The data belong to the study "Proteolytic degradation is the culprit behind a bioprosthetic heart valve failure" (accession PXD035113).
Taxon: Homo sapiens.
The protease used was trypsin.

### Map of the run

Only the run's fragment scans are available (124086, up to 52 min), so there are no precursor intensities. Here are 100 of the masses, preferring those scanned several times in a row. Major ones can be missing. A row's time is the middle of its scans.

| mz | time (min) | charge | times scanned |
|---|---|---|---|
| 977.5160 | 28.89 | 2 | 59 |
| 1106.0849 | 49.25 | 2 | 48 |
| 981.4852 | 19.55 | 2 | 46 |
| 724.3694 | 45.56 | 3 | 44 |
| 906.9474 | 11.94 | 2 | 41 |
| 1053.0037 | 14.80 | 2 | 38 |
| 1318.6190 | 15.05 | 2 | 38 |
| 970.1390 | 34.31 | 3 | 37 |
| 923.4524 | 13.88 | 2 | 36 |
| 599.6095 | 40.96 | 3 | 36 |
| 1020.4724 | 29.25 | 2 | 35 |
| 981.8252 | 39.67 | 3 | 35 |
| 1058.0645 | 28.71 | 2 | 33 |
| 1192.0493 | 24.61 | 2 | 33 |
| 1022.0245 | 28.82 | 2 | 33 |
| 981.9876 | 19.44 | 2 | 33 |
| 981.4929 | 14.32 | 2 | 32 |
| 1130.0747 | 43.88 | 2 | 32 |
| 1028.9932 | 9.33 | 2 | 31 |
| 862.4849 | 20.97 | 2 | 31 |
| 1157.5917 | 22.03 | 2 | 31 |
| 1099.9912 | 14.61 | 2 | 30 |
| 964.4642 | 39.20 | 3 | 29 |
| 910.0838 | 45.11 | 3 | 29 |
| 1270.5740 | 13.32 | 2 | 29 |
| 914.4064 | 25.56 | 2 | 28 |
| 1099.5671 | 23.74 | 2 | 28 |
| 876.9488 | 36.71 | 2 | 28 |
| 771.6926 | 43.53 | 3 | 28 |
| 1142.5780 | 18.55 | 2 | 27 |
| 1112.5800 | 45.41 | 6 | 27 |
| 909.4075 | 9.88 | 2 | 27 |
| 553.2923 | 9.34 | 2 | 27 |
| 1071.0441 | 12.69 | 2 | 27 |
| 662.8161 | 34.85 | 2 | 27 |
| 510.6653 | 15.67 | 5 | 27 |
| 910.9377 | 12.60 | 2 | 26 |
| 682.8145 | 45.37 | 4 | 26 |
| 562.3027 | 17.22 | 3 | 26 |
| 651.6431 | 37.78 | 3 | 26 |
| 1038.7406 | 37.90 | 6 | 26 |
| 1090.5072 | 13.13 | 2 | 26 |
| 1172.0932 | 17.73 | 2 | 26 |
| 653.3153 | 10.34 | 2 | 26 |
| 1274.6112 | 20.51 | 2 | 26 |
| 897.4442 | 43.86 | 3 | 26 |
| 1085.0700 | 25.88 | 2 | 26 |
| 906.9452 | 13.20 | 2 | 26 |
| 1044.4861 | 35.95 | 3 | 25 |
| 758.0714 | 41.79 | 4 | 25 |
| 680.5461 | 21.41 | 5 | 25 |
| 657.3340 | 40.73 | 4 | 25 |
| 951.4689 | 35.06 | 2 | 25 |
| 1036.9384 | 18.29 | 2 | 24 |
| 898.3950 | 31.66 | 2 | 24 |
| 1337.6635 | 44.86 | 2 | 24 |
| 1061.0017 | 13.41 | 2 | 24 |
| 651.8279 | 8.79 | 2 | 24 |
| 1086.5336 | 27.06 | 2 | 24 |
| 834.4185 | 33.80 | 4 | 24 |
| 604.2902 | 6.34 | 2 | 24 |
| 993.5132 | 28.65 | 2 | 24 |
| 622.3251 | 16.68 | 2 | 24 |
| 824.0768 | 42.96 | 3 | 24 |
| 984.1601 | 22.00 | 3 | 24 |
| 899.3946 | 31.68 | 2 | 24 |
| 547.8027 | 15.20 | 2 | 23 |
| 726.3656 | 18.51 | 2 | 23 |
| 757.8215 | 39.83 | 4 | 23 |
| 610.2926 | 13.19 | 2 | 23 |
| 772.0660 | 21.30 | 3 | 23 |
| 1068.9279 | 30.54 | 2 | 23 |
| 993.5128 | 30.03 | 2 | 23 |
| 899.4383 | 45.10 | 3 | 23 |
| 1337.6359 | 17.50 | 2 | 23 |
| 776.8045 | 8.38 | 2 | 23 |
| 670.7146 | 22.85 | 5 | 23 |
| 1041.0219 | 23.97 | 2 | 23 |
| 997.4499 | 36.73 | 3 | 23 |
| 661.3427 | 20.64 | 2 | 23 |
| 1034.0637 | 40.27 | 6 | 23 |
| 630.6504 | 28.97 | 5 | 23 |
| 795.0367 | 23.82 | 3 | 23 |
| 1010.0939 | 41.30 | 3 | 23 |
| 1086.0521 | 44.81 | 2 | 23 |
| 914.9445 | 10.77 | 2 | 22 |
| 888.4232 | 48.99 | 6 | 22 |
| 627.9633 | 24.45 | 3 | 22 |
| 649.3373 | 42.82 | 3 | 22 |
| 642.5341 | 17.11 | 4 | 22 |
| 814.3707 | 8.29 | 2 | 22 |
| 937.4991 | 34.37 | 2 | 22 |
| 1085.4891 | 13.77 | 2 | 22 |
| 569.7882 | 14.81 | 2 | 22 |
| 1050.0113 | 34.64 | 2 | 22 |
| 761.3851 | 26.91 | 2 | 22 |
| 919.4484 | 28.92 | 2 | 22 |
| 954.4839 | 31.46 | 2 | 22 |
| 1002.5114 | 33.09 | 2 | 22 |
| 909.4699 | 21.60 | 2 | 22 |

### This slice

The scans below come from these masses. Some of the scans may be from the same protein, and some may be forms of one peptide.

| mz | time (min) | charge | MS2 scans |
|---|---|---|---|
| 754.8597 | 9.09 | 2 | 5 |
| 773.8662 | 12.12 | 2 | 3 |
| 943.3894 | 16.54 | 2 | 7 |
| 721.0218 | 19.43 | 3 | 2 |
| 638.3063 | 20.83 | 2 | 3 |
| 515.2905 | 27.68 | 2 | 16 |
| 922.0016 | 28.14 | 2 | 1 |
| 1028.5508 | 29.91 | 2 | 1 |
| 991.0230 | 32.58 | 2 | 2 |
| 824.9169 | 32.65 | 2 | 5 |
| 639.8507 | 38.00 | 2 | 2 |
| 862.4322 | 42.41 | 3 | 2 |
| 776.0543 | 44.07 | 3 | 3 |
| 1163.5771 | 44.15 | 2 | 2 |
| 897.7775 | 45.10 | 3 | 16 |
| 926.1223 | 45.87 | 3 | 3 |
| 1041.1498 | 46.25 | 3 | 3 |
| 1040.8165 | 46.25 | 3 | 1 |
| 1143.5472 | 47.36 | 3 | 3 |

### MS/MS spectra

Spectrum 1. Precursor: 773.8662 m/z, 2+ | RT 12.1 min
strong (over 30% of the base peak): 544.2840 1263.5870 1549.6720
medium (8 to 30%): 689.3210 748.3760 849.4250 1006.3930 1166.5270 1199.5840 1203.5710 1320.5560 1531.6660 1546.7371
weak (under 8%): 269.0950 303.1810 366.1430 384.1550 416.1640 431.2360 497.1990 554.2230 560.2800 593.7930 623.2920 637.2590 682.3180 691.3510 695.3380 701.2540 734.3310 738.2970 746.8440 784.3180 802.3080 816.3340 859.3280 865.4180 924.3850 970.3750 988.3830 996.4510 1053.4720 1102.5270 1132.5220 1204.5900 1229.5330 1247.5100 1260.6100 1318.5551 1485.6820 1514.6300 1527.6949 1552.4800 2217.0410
Ions assigned:
* 303.1810 = y3
* 544.2840 = y6
* 691.3510 = y7
* 748.3760 = y8
* 849.4250 = y9
* 1203.5710 = y13
* 1260.6100 = y14
* 1546.7371 = parent
Proposed sequence: GTQGP(ox)P(ox)GATGFPGSAGR
Conf.: unlikely, 35%
Source protein: Collagen alpha-2(V) chain (COL5A2, P05997), if the peptide is right

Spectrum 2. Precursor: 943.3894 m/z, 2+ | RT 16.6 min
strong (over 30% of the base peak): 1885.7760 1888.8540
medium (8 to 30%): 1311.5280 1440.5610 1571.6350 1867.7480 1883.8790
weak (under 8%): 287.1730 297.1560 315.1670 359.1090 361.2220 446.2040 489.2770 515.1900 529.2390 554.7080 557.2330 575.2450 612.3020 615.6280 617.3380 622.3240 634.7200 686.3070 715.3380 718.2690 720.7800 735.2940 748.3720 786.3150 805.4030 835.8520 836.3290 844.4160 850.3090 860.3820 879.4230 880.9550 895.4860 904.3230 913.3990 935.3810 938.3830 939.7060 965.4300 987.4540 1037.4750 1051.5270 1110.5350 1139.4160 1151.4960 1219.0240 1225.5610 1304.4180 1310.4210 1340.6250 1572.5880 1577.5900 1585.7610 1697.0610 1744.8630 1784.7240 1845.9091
Ions assigned:
* 287.1730 = a3
* 297.1560 = b3-H2O
* 315.1670 = b3
* 361.2220 = y3
* 446.2040 = b4
* 489.2770 = y4
* 557.2330 = b5-H2O
* 575.2450 = b5
* 617.3380 = y5
* 720.7800 = y12²⁺
* 735.2940 = b6
* 748.3720 = y6
* 786.3150 = y13²⁺
* 805.4030 = y7
* 835.8520 = y14²⁺
* 850.3090 = b7
* 904.3230 = b8-NH3
* 965.4300 = y8
* 1151.4960 = y10
* 1311.5280 = y11
* 1440.5610 = y12
* 1571.6350 = y13
* 1885.7760 = parent
Proposed sequence: NTVMEC(cam)DAC(cam)GMQQSVR
Conf.: confident, 99%
Source protein: Cartilage oligomeric matrix protein (COMP, P49747)

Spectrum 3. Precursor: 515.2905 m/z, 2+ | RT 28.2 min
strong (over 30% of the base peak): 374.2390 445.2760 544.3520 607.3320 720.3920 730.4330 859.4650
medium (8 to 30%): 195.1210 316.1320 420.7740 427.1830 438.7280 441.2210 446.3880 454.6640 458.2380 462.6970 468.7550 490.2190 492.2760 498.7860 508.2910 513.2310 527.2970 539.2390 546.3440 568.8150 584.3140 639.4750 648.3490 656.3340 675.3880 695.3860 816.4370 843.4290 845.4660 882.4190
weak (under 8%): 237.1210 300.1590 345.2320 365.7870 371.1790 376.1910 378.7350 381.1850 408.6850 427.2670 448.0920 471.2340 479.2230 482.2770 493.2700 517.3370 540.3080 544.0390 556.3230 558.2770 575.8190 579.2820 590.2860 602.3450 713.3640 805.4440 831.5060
Ions assigned:
* 300.1590 = b3
* 374.2390 = y3
* 427.2670 = y4-H2O
* 445.2760 = y4
* 471.2340 = int WVAN
* 544.3520 = y5
* 656.3340 = b6
* 730.4330 = y6
* 859.4650 = y7
Proposed sequence: GLEWVANIK
Conf.: confident, 99%
Source protein: Immunoglobulin heavy variable 3-7 (IGHV3-7, P01780)

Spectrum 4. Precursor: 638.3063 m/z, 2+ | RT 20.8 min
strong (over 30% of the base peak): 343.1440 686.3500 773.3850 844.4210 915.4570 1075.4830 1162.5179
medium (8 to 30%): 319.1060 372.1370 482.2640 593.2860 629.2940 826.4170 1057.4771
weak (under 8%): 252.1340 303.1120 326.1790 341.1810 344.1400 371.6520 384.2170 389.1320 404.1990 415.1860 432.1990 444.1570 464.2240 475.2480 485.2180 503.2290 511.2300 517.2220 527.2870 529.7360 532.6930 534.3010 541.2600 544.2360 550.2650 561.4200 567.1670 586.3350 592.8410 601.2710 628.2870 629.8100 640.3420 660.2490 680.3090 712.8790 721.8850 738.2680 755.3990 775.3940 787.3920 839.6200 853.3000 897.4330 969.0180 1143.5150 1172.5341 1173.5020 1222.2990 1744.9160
Ions assigned:
* 319.1060 = b3
* 485.2180 = b5-H2O
* 503.2290 = b5
* 629.2940 = parent-H2O²⁺
* 686.3500 = y6
* 773.3850 = y7
* 826.4170 = y8-H2O
* 844.4210 = y8
Proposed sequence: GM(ox)NLASFFSASK
Conf.: probable, 90%
Source protein: ATP-binding cassette sub-family C member 4 (ABCC4, O15439)

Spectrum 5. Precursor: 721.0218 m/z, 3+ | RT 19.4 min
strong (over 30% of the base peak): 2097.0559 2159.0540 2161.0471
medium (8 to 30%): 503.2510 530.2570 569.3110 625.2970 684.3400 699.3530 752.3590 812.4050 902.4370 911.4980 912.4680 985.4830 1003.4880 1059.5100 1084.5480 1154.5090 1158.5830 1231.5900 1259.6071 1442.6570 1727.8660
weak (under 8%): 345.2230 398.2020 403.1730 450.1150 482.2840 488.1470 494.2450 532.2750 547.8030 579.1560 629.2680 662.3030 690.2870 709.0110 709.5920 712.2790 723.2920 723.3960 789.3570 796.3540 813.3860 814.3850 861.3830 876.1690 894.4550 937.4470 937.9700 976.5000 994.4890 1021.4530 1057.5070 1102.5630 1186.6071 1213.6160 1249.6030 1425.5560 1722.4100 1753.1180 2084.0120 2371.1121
Ions assigned:
* 345.2230 = y3
* 482.2840 = y4
* 530.2570 = y9²⁺
* 569.3110 = y5
* 625.2970 = b11²⁺
* 684.3400 = y6
* 789.3570 = b7
* 796.3540 = y7-NH3
* 813.3860 = y7
* 894.4550 = y8-H2O
* 902.4370 = b8
* 912.4680 = y8
* 937.4470 = y17²⁺
* 985.4830 = b9-H2O
* 1003.4880 = b9
* 1084.5480 = b10-H2O
* 1102.5630 = b10
* 1231.5900 = b11-H2O
* 1249.6030 = b11
* 1259.6071 = y11
* 2161.0471 = parent
Proposed sequence: MRPSTDTITVM(ox)VEN(deam)SHGLR
Conf.: confident, 98%
Source protein: Complement C4-B (C4B, P0C0L5) (or a close relative)

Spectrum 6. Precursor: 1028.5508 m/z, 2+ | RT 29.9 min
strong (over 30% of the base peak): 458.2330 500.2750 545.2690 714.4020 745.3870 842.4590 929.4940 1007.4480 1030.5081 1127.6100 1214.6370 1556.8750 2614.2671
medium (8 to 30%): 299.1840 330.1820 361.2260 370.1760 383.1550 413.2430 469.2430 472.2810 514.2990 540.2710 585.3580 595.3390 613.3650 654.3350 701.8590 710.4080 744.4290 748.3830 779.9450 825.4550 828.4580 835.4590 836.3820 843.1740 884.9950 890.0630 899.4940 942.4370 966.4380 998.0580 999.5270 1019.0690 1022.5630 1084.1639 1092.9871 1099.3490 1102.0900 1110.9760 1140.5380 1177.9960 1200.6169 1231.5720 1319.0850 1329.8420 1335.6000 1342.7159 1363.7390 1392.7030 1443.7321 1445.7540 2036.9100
Ions assigned:
* 458.2330 = y4
* 472.2810 = a5
* 500.2750 = b5
* 545.2690 = y5
* 585.3580 = a6
* 595.3390 = b6-H2O
* 613.3650 = b6
* 714.4020 = b7
* 745.3870 = y7
* 828.4580 = y16²⁺
* 842.4590 = b8
* 884.9950 = y17²⁺
* 929.4940 = b9
* 1127.6100 = y11
* 1214.6370 = y12
* 1342.7159 = y13
* 1443.7321 = y14
Proposed sequence: TGEIVLTQSPATLSLSPGER
Conf.: confident, 99%
Source protein: Immunoglobulin kappa variable 3-11 (IGKV3-11, P04433) (or a close relative)

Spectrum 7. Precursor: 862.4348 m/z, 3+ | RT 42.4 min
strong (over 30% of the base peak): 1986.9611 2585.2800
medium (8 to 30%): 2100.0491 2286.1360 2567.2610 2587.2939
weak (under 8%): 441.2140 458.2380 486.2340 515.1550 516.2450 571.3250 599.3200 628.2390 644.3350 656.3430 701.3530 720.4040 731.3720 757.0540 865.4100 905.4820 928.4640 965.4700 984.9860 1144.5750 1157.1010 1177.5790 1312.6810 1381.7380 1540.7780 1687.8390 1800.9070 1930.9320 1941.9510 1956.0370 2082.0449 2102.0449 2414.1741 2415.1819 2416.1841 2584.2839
Ions assigned:
* 458.2380 = a4
* 486.2340 = b4
* 656.3430 = b6
* 965.4700 = y16²⁺
* 2082.0449 = y18-H2O
* 2100.0491 = y18
* 2286.1360 = y19
* 2415.1819 = y20
* 2416.1841 = y20 isotope
* 2585.2800 = parent
Proposed sequence: GLEWVANIKQDGSEK(cam)YYVDSVK
Conf.: unlikely, 10%
Could also be: GLEWVANIK(cam)QDGSEKYYVDSVK (unlikely, 10%); GLEWVANIKQDGSE(cam)KYYVDSVK (unlikely, 5%); GLEWVANIKQDGSEKYYVD(cam)SVK (unlikely, 5%)
Positional isomers that this scan does not fully resolve.
Source protein: Immunoglobulin heavy variable 3-7 (IGHV3-7, P01780), if the peptide is right

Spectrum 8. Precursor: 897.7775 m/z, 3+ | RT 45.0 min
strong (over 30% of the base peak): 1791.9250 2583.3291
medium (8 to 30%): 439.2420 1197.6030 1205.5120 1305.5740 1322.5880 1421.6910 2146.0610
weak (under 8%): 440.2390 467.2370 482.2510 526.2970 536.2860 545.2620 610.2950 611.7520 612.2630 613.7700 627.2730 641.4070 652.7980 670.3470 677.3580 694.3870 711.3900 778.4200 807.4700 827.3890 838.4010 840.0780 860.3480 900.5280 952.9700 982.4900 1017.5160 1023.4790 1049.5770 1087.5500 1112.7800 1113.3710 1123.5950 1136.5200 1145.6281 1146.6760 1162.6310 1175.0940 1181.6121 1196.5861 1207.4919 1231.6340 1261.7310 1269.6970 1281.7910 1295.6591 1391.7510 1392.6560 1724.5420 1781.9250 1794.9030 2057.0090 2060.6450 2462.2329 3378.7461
Ions assigned:
* 545.2620 = b5
* 1017.5160 = y18²⁺
* 1123.5950 = y20²⁺
* 1231.6340 = y22²⁺
* 1295.6591 = y23²⁺
* 1392.6560 = y11
* 2057.0090 = b19
* 2462.2329 = y22
Proposed sequence: TQDTVIALDALSAYWIASHTTEER
Conf.: possible, 50%
Source protein: Complement C4-B (C4B, P0C0L5) (or a close relative), if the peptide is right

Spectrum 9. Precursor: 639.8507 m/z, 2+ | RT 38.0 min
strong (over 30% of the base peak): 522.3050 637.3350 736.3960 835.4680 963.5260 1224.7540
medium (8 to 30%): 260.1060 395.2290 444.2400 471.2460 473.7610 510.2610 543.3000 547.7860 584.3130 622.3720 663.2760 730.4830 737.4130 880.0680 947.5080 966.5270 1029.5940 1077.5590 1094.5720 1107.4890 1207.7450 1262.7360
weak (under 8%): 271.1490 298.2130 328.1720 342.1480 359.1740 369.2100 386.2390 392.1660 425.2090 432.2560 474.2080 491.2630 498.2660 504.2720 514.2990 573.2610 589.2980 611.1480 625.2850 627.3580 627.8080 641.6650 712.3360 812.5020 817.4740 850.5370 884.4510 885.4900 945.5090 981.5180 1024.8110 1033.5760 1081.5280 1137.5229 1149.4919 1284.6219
Ions assigned:
* 260.1060 = int MQ
* 359.1740 = int MQV
* 473.7610 = y8-NH3²⁺
* 522.3050 = y4
* 543.3000 = b5
* 547.7860 = y9²⁺
* 637.3350 = y5
* 736.3960 = y6
* 835.4680 = y7
* 945.5090 = y8-H2O
* 963.5260 = y8
* 1077.5590 = y9-NH3
* 1094.5720 = y9
Proposed sequence: ALMQVVDFLSR
Conf.: confident, 99%
Source protein: NIF3-like protein 1 (NIF3L1, Q9GZT8)

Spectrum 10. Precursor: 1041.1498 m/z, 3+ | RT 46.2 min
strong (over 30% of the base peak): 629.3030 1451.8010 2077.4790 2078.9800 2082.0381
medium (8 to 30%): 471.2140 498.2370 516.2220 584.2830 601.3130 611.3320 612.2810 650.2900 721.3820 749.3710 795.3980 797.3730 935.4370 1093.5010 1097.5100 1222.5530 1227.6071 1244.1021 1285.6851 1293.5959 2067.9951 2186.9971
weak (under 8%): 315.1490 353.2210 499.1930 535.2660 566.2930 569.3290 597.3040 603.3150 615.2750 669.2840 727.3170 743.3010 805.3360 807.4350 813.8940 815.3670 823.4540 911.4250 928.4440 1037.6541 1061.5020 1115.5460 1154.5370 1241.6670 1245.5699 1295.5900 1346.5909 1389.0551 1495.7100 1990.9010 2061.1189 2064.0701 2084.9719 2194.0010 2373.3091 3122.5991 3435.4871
Ions assigned:
* 535.2660 = y5
* 615.2750 = b6
* 650.2900 = y6
* 669.2840 = b7-NH3
* 749.3710 = y7
* 815.3670 = b8
* 911.4250 = b9-NH3
* 928.4440 = b9
* 935.4370 = y8
* 1093.5010 = y10
* 1097.5100 = y20²⁺
* 1222.5530 = y11
* 1227.6071 = b11
* 1245.5699 = y23-NH3²⁺
* 1293.5959 = y12
* 1346.5909 = y13-H2O
* 1990.9010 = y19-NH3
* 2186.9971 = b21
* 2194.0010 = y20
Proposed sequence: QSVGNEAEIWLGLNDMAAEGTWVDMTGAR
Conf.: probable, 90%
Source protein: Tetranectin (CLEC3B, P05452)

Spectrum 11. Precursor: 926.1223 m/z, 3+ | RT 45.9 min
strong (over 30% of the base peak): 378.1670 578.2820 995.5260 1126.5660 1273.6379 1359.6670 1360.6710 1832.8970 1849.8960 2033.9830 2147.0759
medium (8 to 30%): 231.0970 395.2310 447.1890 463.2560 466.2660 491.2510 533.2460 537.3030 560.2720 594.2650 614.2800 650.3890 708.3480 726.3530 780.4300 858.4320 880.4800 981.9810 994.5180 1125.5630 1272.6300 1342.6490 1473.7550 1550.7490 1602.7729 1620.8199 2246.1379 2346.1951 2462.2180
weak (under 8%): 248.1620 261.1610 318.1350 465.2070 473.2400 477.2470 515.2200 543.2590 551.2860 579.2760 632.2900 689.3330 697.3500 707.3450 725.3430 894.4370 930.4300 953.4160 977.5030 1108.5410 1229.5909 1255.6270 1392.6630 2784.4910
Ions assigned:
* 248.1620 = y2
* 378.1670 = int TEF
* 395.2310 = y3
* 466.2660 = y4
* 491.2510 = int TEFL
* 537.3030 = y5
* 579.2760 = b10²⁺
* 650.3890 = y6
* 880.4800 = y8
* 977.5030 = y9-NH3
* 994.5180 = y9
* 1108.5410 = y10-NH3
* 1125.5630 = y10
* 1272.6300 = y11
* 1342.6490 = y12-NH3
* 1359.6670 = y12
* 1602.7729 = y14-NH3
* 1832.8970 = y16-NH3
* 1849.8960 = y16
Proposed sequence: GYNYTLSKTEFLSFMNTELAAFTK
Conf.: confident, 99%
Source protein: Protein S100-A11 (S100A11, P31949)

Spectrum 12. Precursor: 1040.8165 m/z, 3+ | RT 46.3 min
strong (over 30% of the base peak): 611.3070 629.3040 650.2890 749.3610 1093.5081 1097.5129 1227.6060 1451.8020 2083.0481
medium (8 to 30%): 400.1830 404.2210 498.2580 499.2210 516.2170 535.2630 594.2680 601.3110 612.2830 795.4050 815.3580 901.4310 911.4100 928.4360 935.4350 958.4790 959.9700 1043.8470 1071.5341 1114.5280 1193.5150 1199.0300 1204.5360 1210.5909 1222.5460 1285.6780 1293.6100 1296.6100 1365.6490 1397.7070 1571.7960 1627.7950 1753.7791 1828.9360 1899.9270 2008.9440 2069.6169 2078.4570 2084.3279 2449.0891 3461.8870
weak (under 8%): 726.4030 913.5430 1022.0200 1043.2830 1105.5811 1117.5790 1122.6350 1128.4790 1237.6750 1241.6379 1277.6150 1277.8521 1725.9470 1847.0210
Compared with scan 10, the neutral mass is about 1.00 Da lighter. Recurring here: scan 10's y5, y6, y7, y8, y10 and y11.
Ions assigned:
* 400.1830 = int VGNE
* 404.2210 = y4
* 535.2630 = y5
* 650.2890 = y6
* 749.3610 = y7
* 911.4100 = b9
* 935.4350 = y8
* 1093.5081 = y10
* 1204.5360 = y11-H2O
* 1222.5460 = y11
Proposed sequence: (pyro)-QSVGNEAEIWLGLNDM(ox)AAEGTWVDMTGAR
Conf.: probable, 90%
Source protein: Tetranectin (CLEC3B, P05452)

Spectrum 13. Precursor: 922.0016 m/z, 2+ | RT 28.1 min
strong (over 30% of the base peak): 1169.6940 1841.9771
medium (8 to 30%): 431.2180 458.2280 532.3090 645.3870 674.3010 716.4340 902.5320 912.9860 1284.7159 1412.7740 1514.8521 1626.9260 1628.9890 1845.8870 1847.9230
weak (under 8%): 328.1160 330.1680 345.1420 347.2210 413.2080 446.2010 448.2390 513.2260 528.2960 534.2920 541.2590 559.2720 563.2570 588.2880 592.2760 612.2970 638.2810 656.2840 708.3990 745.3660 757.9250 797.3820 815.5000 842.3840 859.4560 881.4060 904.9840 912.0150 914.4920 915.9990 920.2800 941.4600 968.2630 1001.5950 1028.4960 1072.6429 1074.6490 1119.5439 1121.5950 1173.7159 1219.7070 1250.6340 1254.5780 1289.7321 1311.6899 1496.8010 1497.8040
Ions assigned: -
Proposed sequence: no peptide assigned

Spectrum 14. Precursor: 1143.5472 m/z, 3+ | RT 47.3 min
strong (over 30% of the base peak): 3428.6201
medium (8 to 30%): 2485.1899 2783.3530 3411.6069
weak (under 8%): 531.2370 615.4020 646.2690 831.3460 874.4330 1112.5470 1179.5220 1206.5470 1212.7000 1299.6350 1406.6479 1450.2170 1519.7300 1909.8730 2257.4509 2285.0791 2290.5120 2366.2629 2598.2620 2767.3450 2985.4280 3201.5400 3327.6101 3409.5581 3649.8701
Ions assigned:
* 531.2370 = b5
* 646.2690 = b6
* 831.3460 = b8
* 1179.5220 = y10
* 1299.6350 = y23²⁺
* 1406.6479 = y13
* 1519.7300 = y14
* 1909.8730 = b17
* 2485.1899 = y22
* 2598.2620 = y23
* 2783.3530 = y25
* 2985.4280 = y27
* 3428.6201 = parent
Proposed sequence: LDTNSDGQLDFSEFLNLIGGLAMAC(cam)HDSFLK
Conf.: probable, 90%
Source protein: Protein S100-A11 (S100A11, P31949)

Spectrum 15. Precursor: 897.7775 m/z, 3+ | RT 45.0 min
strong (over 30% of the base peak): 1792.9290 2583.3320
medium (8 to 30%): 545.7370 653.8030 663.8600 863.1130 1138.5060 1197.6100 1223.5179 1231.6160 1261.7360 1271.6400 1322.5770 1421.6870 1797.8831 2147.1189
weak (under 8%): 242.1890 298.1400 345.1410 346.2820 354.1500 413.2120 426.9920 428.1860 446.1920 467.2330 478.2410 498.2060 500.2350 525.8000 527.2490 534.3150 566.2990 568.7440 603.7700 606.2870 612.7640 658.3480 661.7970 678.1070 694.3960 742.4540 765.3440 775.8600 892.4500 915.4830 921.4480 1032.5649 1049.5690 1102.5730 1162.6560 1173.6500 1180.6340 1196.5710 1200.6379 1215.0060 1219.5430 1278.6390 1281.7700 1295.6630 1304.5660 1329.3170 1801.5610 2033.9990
Ions assigned:
* 345.1410 = b3
* 428.1860 = b4-H2O
* 446.1920 = b4
* 527.2490 = b5-H2O
* 606.2870 = y10-H2O²⁺
* 658.3480 = b6
* 775.8600 = y13²⁺
* 1231.6160 = y22²⁺
* 1295.6630 = y23²⁺
* 2033.9990 = y18
* 2147.1189 = y19
Proposed sequence: TQDTVIALDALSAYWIASHTTEER
Conf.: possible, 60%
Source protein: Complement C4-B (C4B, P0C0L5) (or a close relative), if the peptide is right

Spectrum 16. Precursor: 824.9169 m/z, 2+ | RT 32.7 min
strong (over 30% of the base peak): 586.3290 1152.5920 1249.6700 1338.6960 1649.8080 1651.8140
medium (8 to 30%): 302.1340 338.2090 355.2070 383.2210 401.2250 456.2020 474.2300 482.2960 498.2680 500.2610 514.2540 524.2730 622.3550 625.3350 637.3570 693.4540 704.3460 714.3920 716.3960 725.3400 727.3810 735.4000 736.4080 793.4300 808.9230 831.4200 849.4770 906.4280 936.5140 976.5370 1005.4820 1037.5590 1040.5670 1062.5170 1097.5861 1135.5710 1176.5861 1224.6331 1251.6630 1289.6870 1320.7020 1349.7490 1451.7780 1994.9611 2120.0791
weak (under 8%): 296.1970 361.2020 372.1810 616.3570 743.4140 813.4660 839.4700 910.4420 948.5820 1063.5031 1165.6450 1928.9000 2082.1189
Ions assigned:
* 474.2300 = b4
* 514.2540 = y4-NH3
* 743.4140 = b7
* 906.4280 = y7
* 1005.4820 = y8
* 1062.5170 = y9
Proposed sequence: TMLQIGVM(ox)PMLNER
Conf.: possible, 55%
Could also be: TMLQIGVMPM(ox)LNER (unlikely, 35%)
Positional isomers that this scan does not fully resolve.
Source protein: Phospholipid transfer protein (PLTP, P55058)
Likely also present: ETAVDGELVVLYDVK [z=2] - b3 302.1340, y4 524.2730, y5 637.3570, y8 948.5820, y11 1249.6700

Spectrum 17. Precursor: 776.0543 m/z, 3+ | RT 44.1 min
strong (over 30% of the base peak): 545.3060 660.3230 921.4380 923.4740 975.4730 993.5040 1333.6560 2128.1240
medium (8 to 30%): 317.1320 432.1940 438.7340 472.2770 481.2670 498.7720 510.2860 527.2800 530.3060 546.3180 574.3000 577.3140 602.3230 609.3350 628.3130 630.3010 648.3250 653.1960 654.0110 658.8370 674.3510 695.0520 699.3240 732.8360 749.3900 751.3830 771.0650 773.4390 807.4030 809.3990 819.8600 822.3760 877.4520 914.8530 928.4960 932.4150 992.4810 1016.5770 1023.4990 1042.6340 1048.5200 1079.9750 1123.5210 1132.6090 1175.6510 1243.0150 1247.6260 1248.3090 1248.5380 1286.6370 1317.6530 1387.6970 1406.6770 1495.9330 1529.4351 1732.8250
Ions assigned:
* 545.3060 = y5
* 628.3130 = b6-H2O
* 660.3230 = y6
* 807.4030 = y7
* 809.3990 = b7
* 921.4380 = y8
* 992.4810 = y9
* 993.5040 = b9
* 1123.5210 = y10
* 1317.6530 = b12-NH3
* 1333.6560 = y12
* 1387.6970 = b13-H2O
Proposed sequence: MLTATQYIAPLMANFDPSVSR
Conf.: probable, 90%
Source protein: Plexin domain-containing protein 2 (PLXDC2, Q6UX71)

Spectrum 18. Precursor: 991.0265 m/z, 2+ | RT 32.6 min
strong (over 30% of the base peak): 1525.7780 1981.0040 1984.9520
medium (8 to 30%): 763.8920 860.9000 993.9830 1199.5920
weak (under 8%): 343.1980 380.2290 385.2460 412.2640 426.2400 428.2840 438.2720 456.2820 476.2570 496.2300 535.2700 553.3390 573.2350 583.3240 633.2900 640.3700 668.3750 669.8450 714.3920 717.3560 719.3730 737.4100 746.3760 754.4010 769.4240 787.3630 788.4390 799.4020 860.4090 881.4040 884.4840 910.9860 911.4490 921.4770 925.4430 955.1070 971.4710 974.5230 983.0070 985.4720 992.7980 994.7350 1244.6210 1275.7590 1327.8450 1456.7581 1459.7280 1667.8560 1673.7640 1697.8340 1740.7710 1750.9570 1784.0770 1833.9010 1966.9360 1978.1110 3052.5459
Ions assigned:
* 343.1980 = int TVAA
* 385.2460 = b4
* 438.2720 = b5-H2O
* 456.2820 = b5
* 553.3390 = b6
* 737.4100 = b8
* 1244.6210 = y12
* 1525.7780 = y15
* 1667.8560 = y17
* 1750.9570 = b18
Proposed sequence: LTVAAPPSGGPGFLSIERPD
Conf.: possible, 60%
Source protein: Complement C4-B (C4B, P0C0L5) (or a close relative), if the peptide is right

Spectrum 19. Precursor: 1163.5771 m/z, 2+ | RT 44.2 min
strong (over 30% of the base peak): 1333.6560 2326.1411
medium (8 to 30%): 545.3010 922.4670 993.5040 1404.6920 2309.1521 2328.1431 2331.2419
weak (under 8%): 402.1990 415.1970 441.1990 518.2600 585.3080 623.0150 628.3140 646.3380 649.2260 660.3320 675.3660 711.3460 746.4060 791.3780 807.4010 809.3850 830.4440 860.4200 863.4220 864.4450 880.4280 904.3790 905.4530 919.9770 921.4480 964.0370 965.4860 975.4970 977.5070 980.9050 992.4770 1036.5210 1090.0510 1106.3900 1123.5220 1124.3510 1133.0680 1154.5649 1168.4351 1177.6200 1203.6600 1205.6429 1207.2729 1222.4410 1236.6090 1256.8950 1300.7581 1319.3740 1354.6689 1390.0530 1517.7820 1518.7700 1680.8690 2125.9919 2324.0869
Same neutral mass as scan 17, at another charge and at about the same time. Shared peaks include that scan's b9, y5, y6, y7, y8, y9, y10 and y12.
Ions assigned:
* 402.1990 = int TATQ
* 518.2600 = b5
* 545.3010 = y5
* 628.3140 = b6-H2O
* 660.3320 = y6
* 791.3780 = b7-H2O
* 807.4010 = y7
* 809.3850 = b7
* 905.4530 = b8-NH3
* 921.4480 = y8
* 922.4670 = b8
* 975.4970 = b9-H2O
* 992.4770 = y9
* 993.5040 = b9
* 1123.5220 = y10
* 1154.5649 = parent-H2O²⁺
* 1203.6600 = b11
* 1236.6090 = y11
* 1333.6560 = y12
* 1404.6920 = y13
* 1517.7820 = y14
* 1680.8690 = y15
Proposed sequence: MLTATQYIAPLMANFDPSVSR
Conf.: probable, 90%
Source protein: Plexin domain-containing protein 2 (PLXDC2, Q6UX71)

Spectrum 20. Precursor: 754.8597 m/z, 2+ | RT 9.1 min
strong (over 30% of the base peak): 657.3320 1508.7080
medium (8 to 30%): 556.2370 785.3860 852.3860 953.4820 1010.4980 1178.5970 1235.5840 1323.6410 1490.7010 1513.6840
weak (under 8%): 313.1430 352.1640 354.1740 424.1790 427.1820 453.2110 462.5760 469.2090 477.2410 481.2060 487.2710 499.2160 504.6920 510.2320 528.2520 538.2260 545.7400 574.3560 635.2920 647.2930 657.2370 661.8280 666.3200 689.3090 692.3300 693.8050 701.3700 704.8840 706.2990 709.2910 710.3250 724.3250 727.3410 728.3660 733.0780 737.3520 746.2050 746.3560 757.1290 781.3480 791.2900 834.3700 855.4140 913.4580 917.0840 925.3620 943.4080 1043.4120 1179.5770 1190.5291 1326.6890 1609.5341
Ions assigned:
* 469.2090 = y9-H2O²⁺
* 556.2370 = y4
* 724.3250 = y6
* 728.3660 = b8
* 746.3560 = parent-NH3²⁺
* 781.3480 = y7
* 785.3860 = b9
* 953.4820 = b11
* 1508.7080 = parent
Proposed sequence: TLPQGGSSGPAHDER
Conf.: possible, 60%
Source protein: F-box only protein 38 (FBXO38, Q6PIJ6), if the peptide is right

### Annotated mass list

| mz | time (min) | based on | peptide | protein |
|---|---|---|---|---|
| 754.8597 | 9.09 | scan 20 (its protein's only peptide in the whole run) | TLPQGGSSGPAHDER (uncertain) | FBXO38, if the peptide is right (rests on one peptide) |
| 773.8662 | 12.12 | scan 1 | GTQGP(ox)P(ox)GATGFPGSAGR (only a guess) | COL5A2, if the peptide is right |
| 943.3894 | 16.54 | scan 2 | NTVMEC(cam)DAC(cam)GMQQSVR | COMP |
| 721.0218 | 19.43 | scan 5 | MRPSTDTITVM(ox)VEN(deam)SHGLR | C4B (or a close relative) |
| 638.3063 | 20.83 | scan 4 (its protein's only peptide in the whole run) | GM(ox)NLASFFSASK | ABCC4 (rests on one peptide) |
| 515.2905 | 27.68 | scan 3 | GLEWVANIK | IGHV3-7 |
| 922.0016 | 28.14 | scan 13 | no label | - |
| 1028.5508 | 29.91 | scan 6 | TGEIVLTQSPATLSLSPGER | IGKV3-11 (or a close relative) |
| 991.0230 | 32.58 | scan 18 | LTVAAPPSGGPGFLSIERPD (uncertain) | C4B (or a close relative), if the peptide is right |
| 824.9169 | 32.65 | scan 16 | TMLQIGVM(ox)PMLNER (site uncertain) | PLTP |
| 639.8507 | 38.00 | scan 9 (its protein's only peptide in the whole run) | ALMQVVDFLSR | NIF3L1 (rests on one peptide) |
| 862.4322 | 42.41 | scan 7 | GLEWVANIKQDGSEK(cam)YYVDSVK (only a guess) | IGHV3-7, if the peptide is right |
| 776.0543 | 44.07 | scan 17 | MLTATQYIAPLMANFDPSVSR | PLXDC2 |
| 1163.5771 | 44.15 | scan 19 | MLTATQYIAPLMANFDPSVSR | PLXDC2 |
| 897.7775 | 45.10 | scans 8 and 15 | TQDTVIALDALSAYWIASHTTEER (uncertain) | C4B (or a close relative), if the peptide is right |
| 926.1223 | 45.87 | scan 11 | GYNYTLSKTEFLSFMNTELAAFTK | S100A11 |
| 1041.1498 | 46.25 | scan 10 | QSVGNEAEIWLGLNDMAAEGTWVDMTGAR | CLEC3B |
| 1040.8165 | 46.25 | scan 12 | (pyro)-QSVGNEAEIWLGLNDM(ox)AAEGTWVDMTGAR | CLEC3B |
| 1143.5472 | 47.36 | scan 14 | LDTNSDGQLDFSEFLNLIGGLAMAC(cam)HDSFLK | S100A11 |

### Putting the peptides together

- Scans 11 and 14: 2 peptides of Protein S100-A11 (S100A11, P31949). These scans cover residues 29-52 and 67-97 of its 105 residues.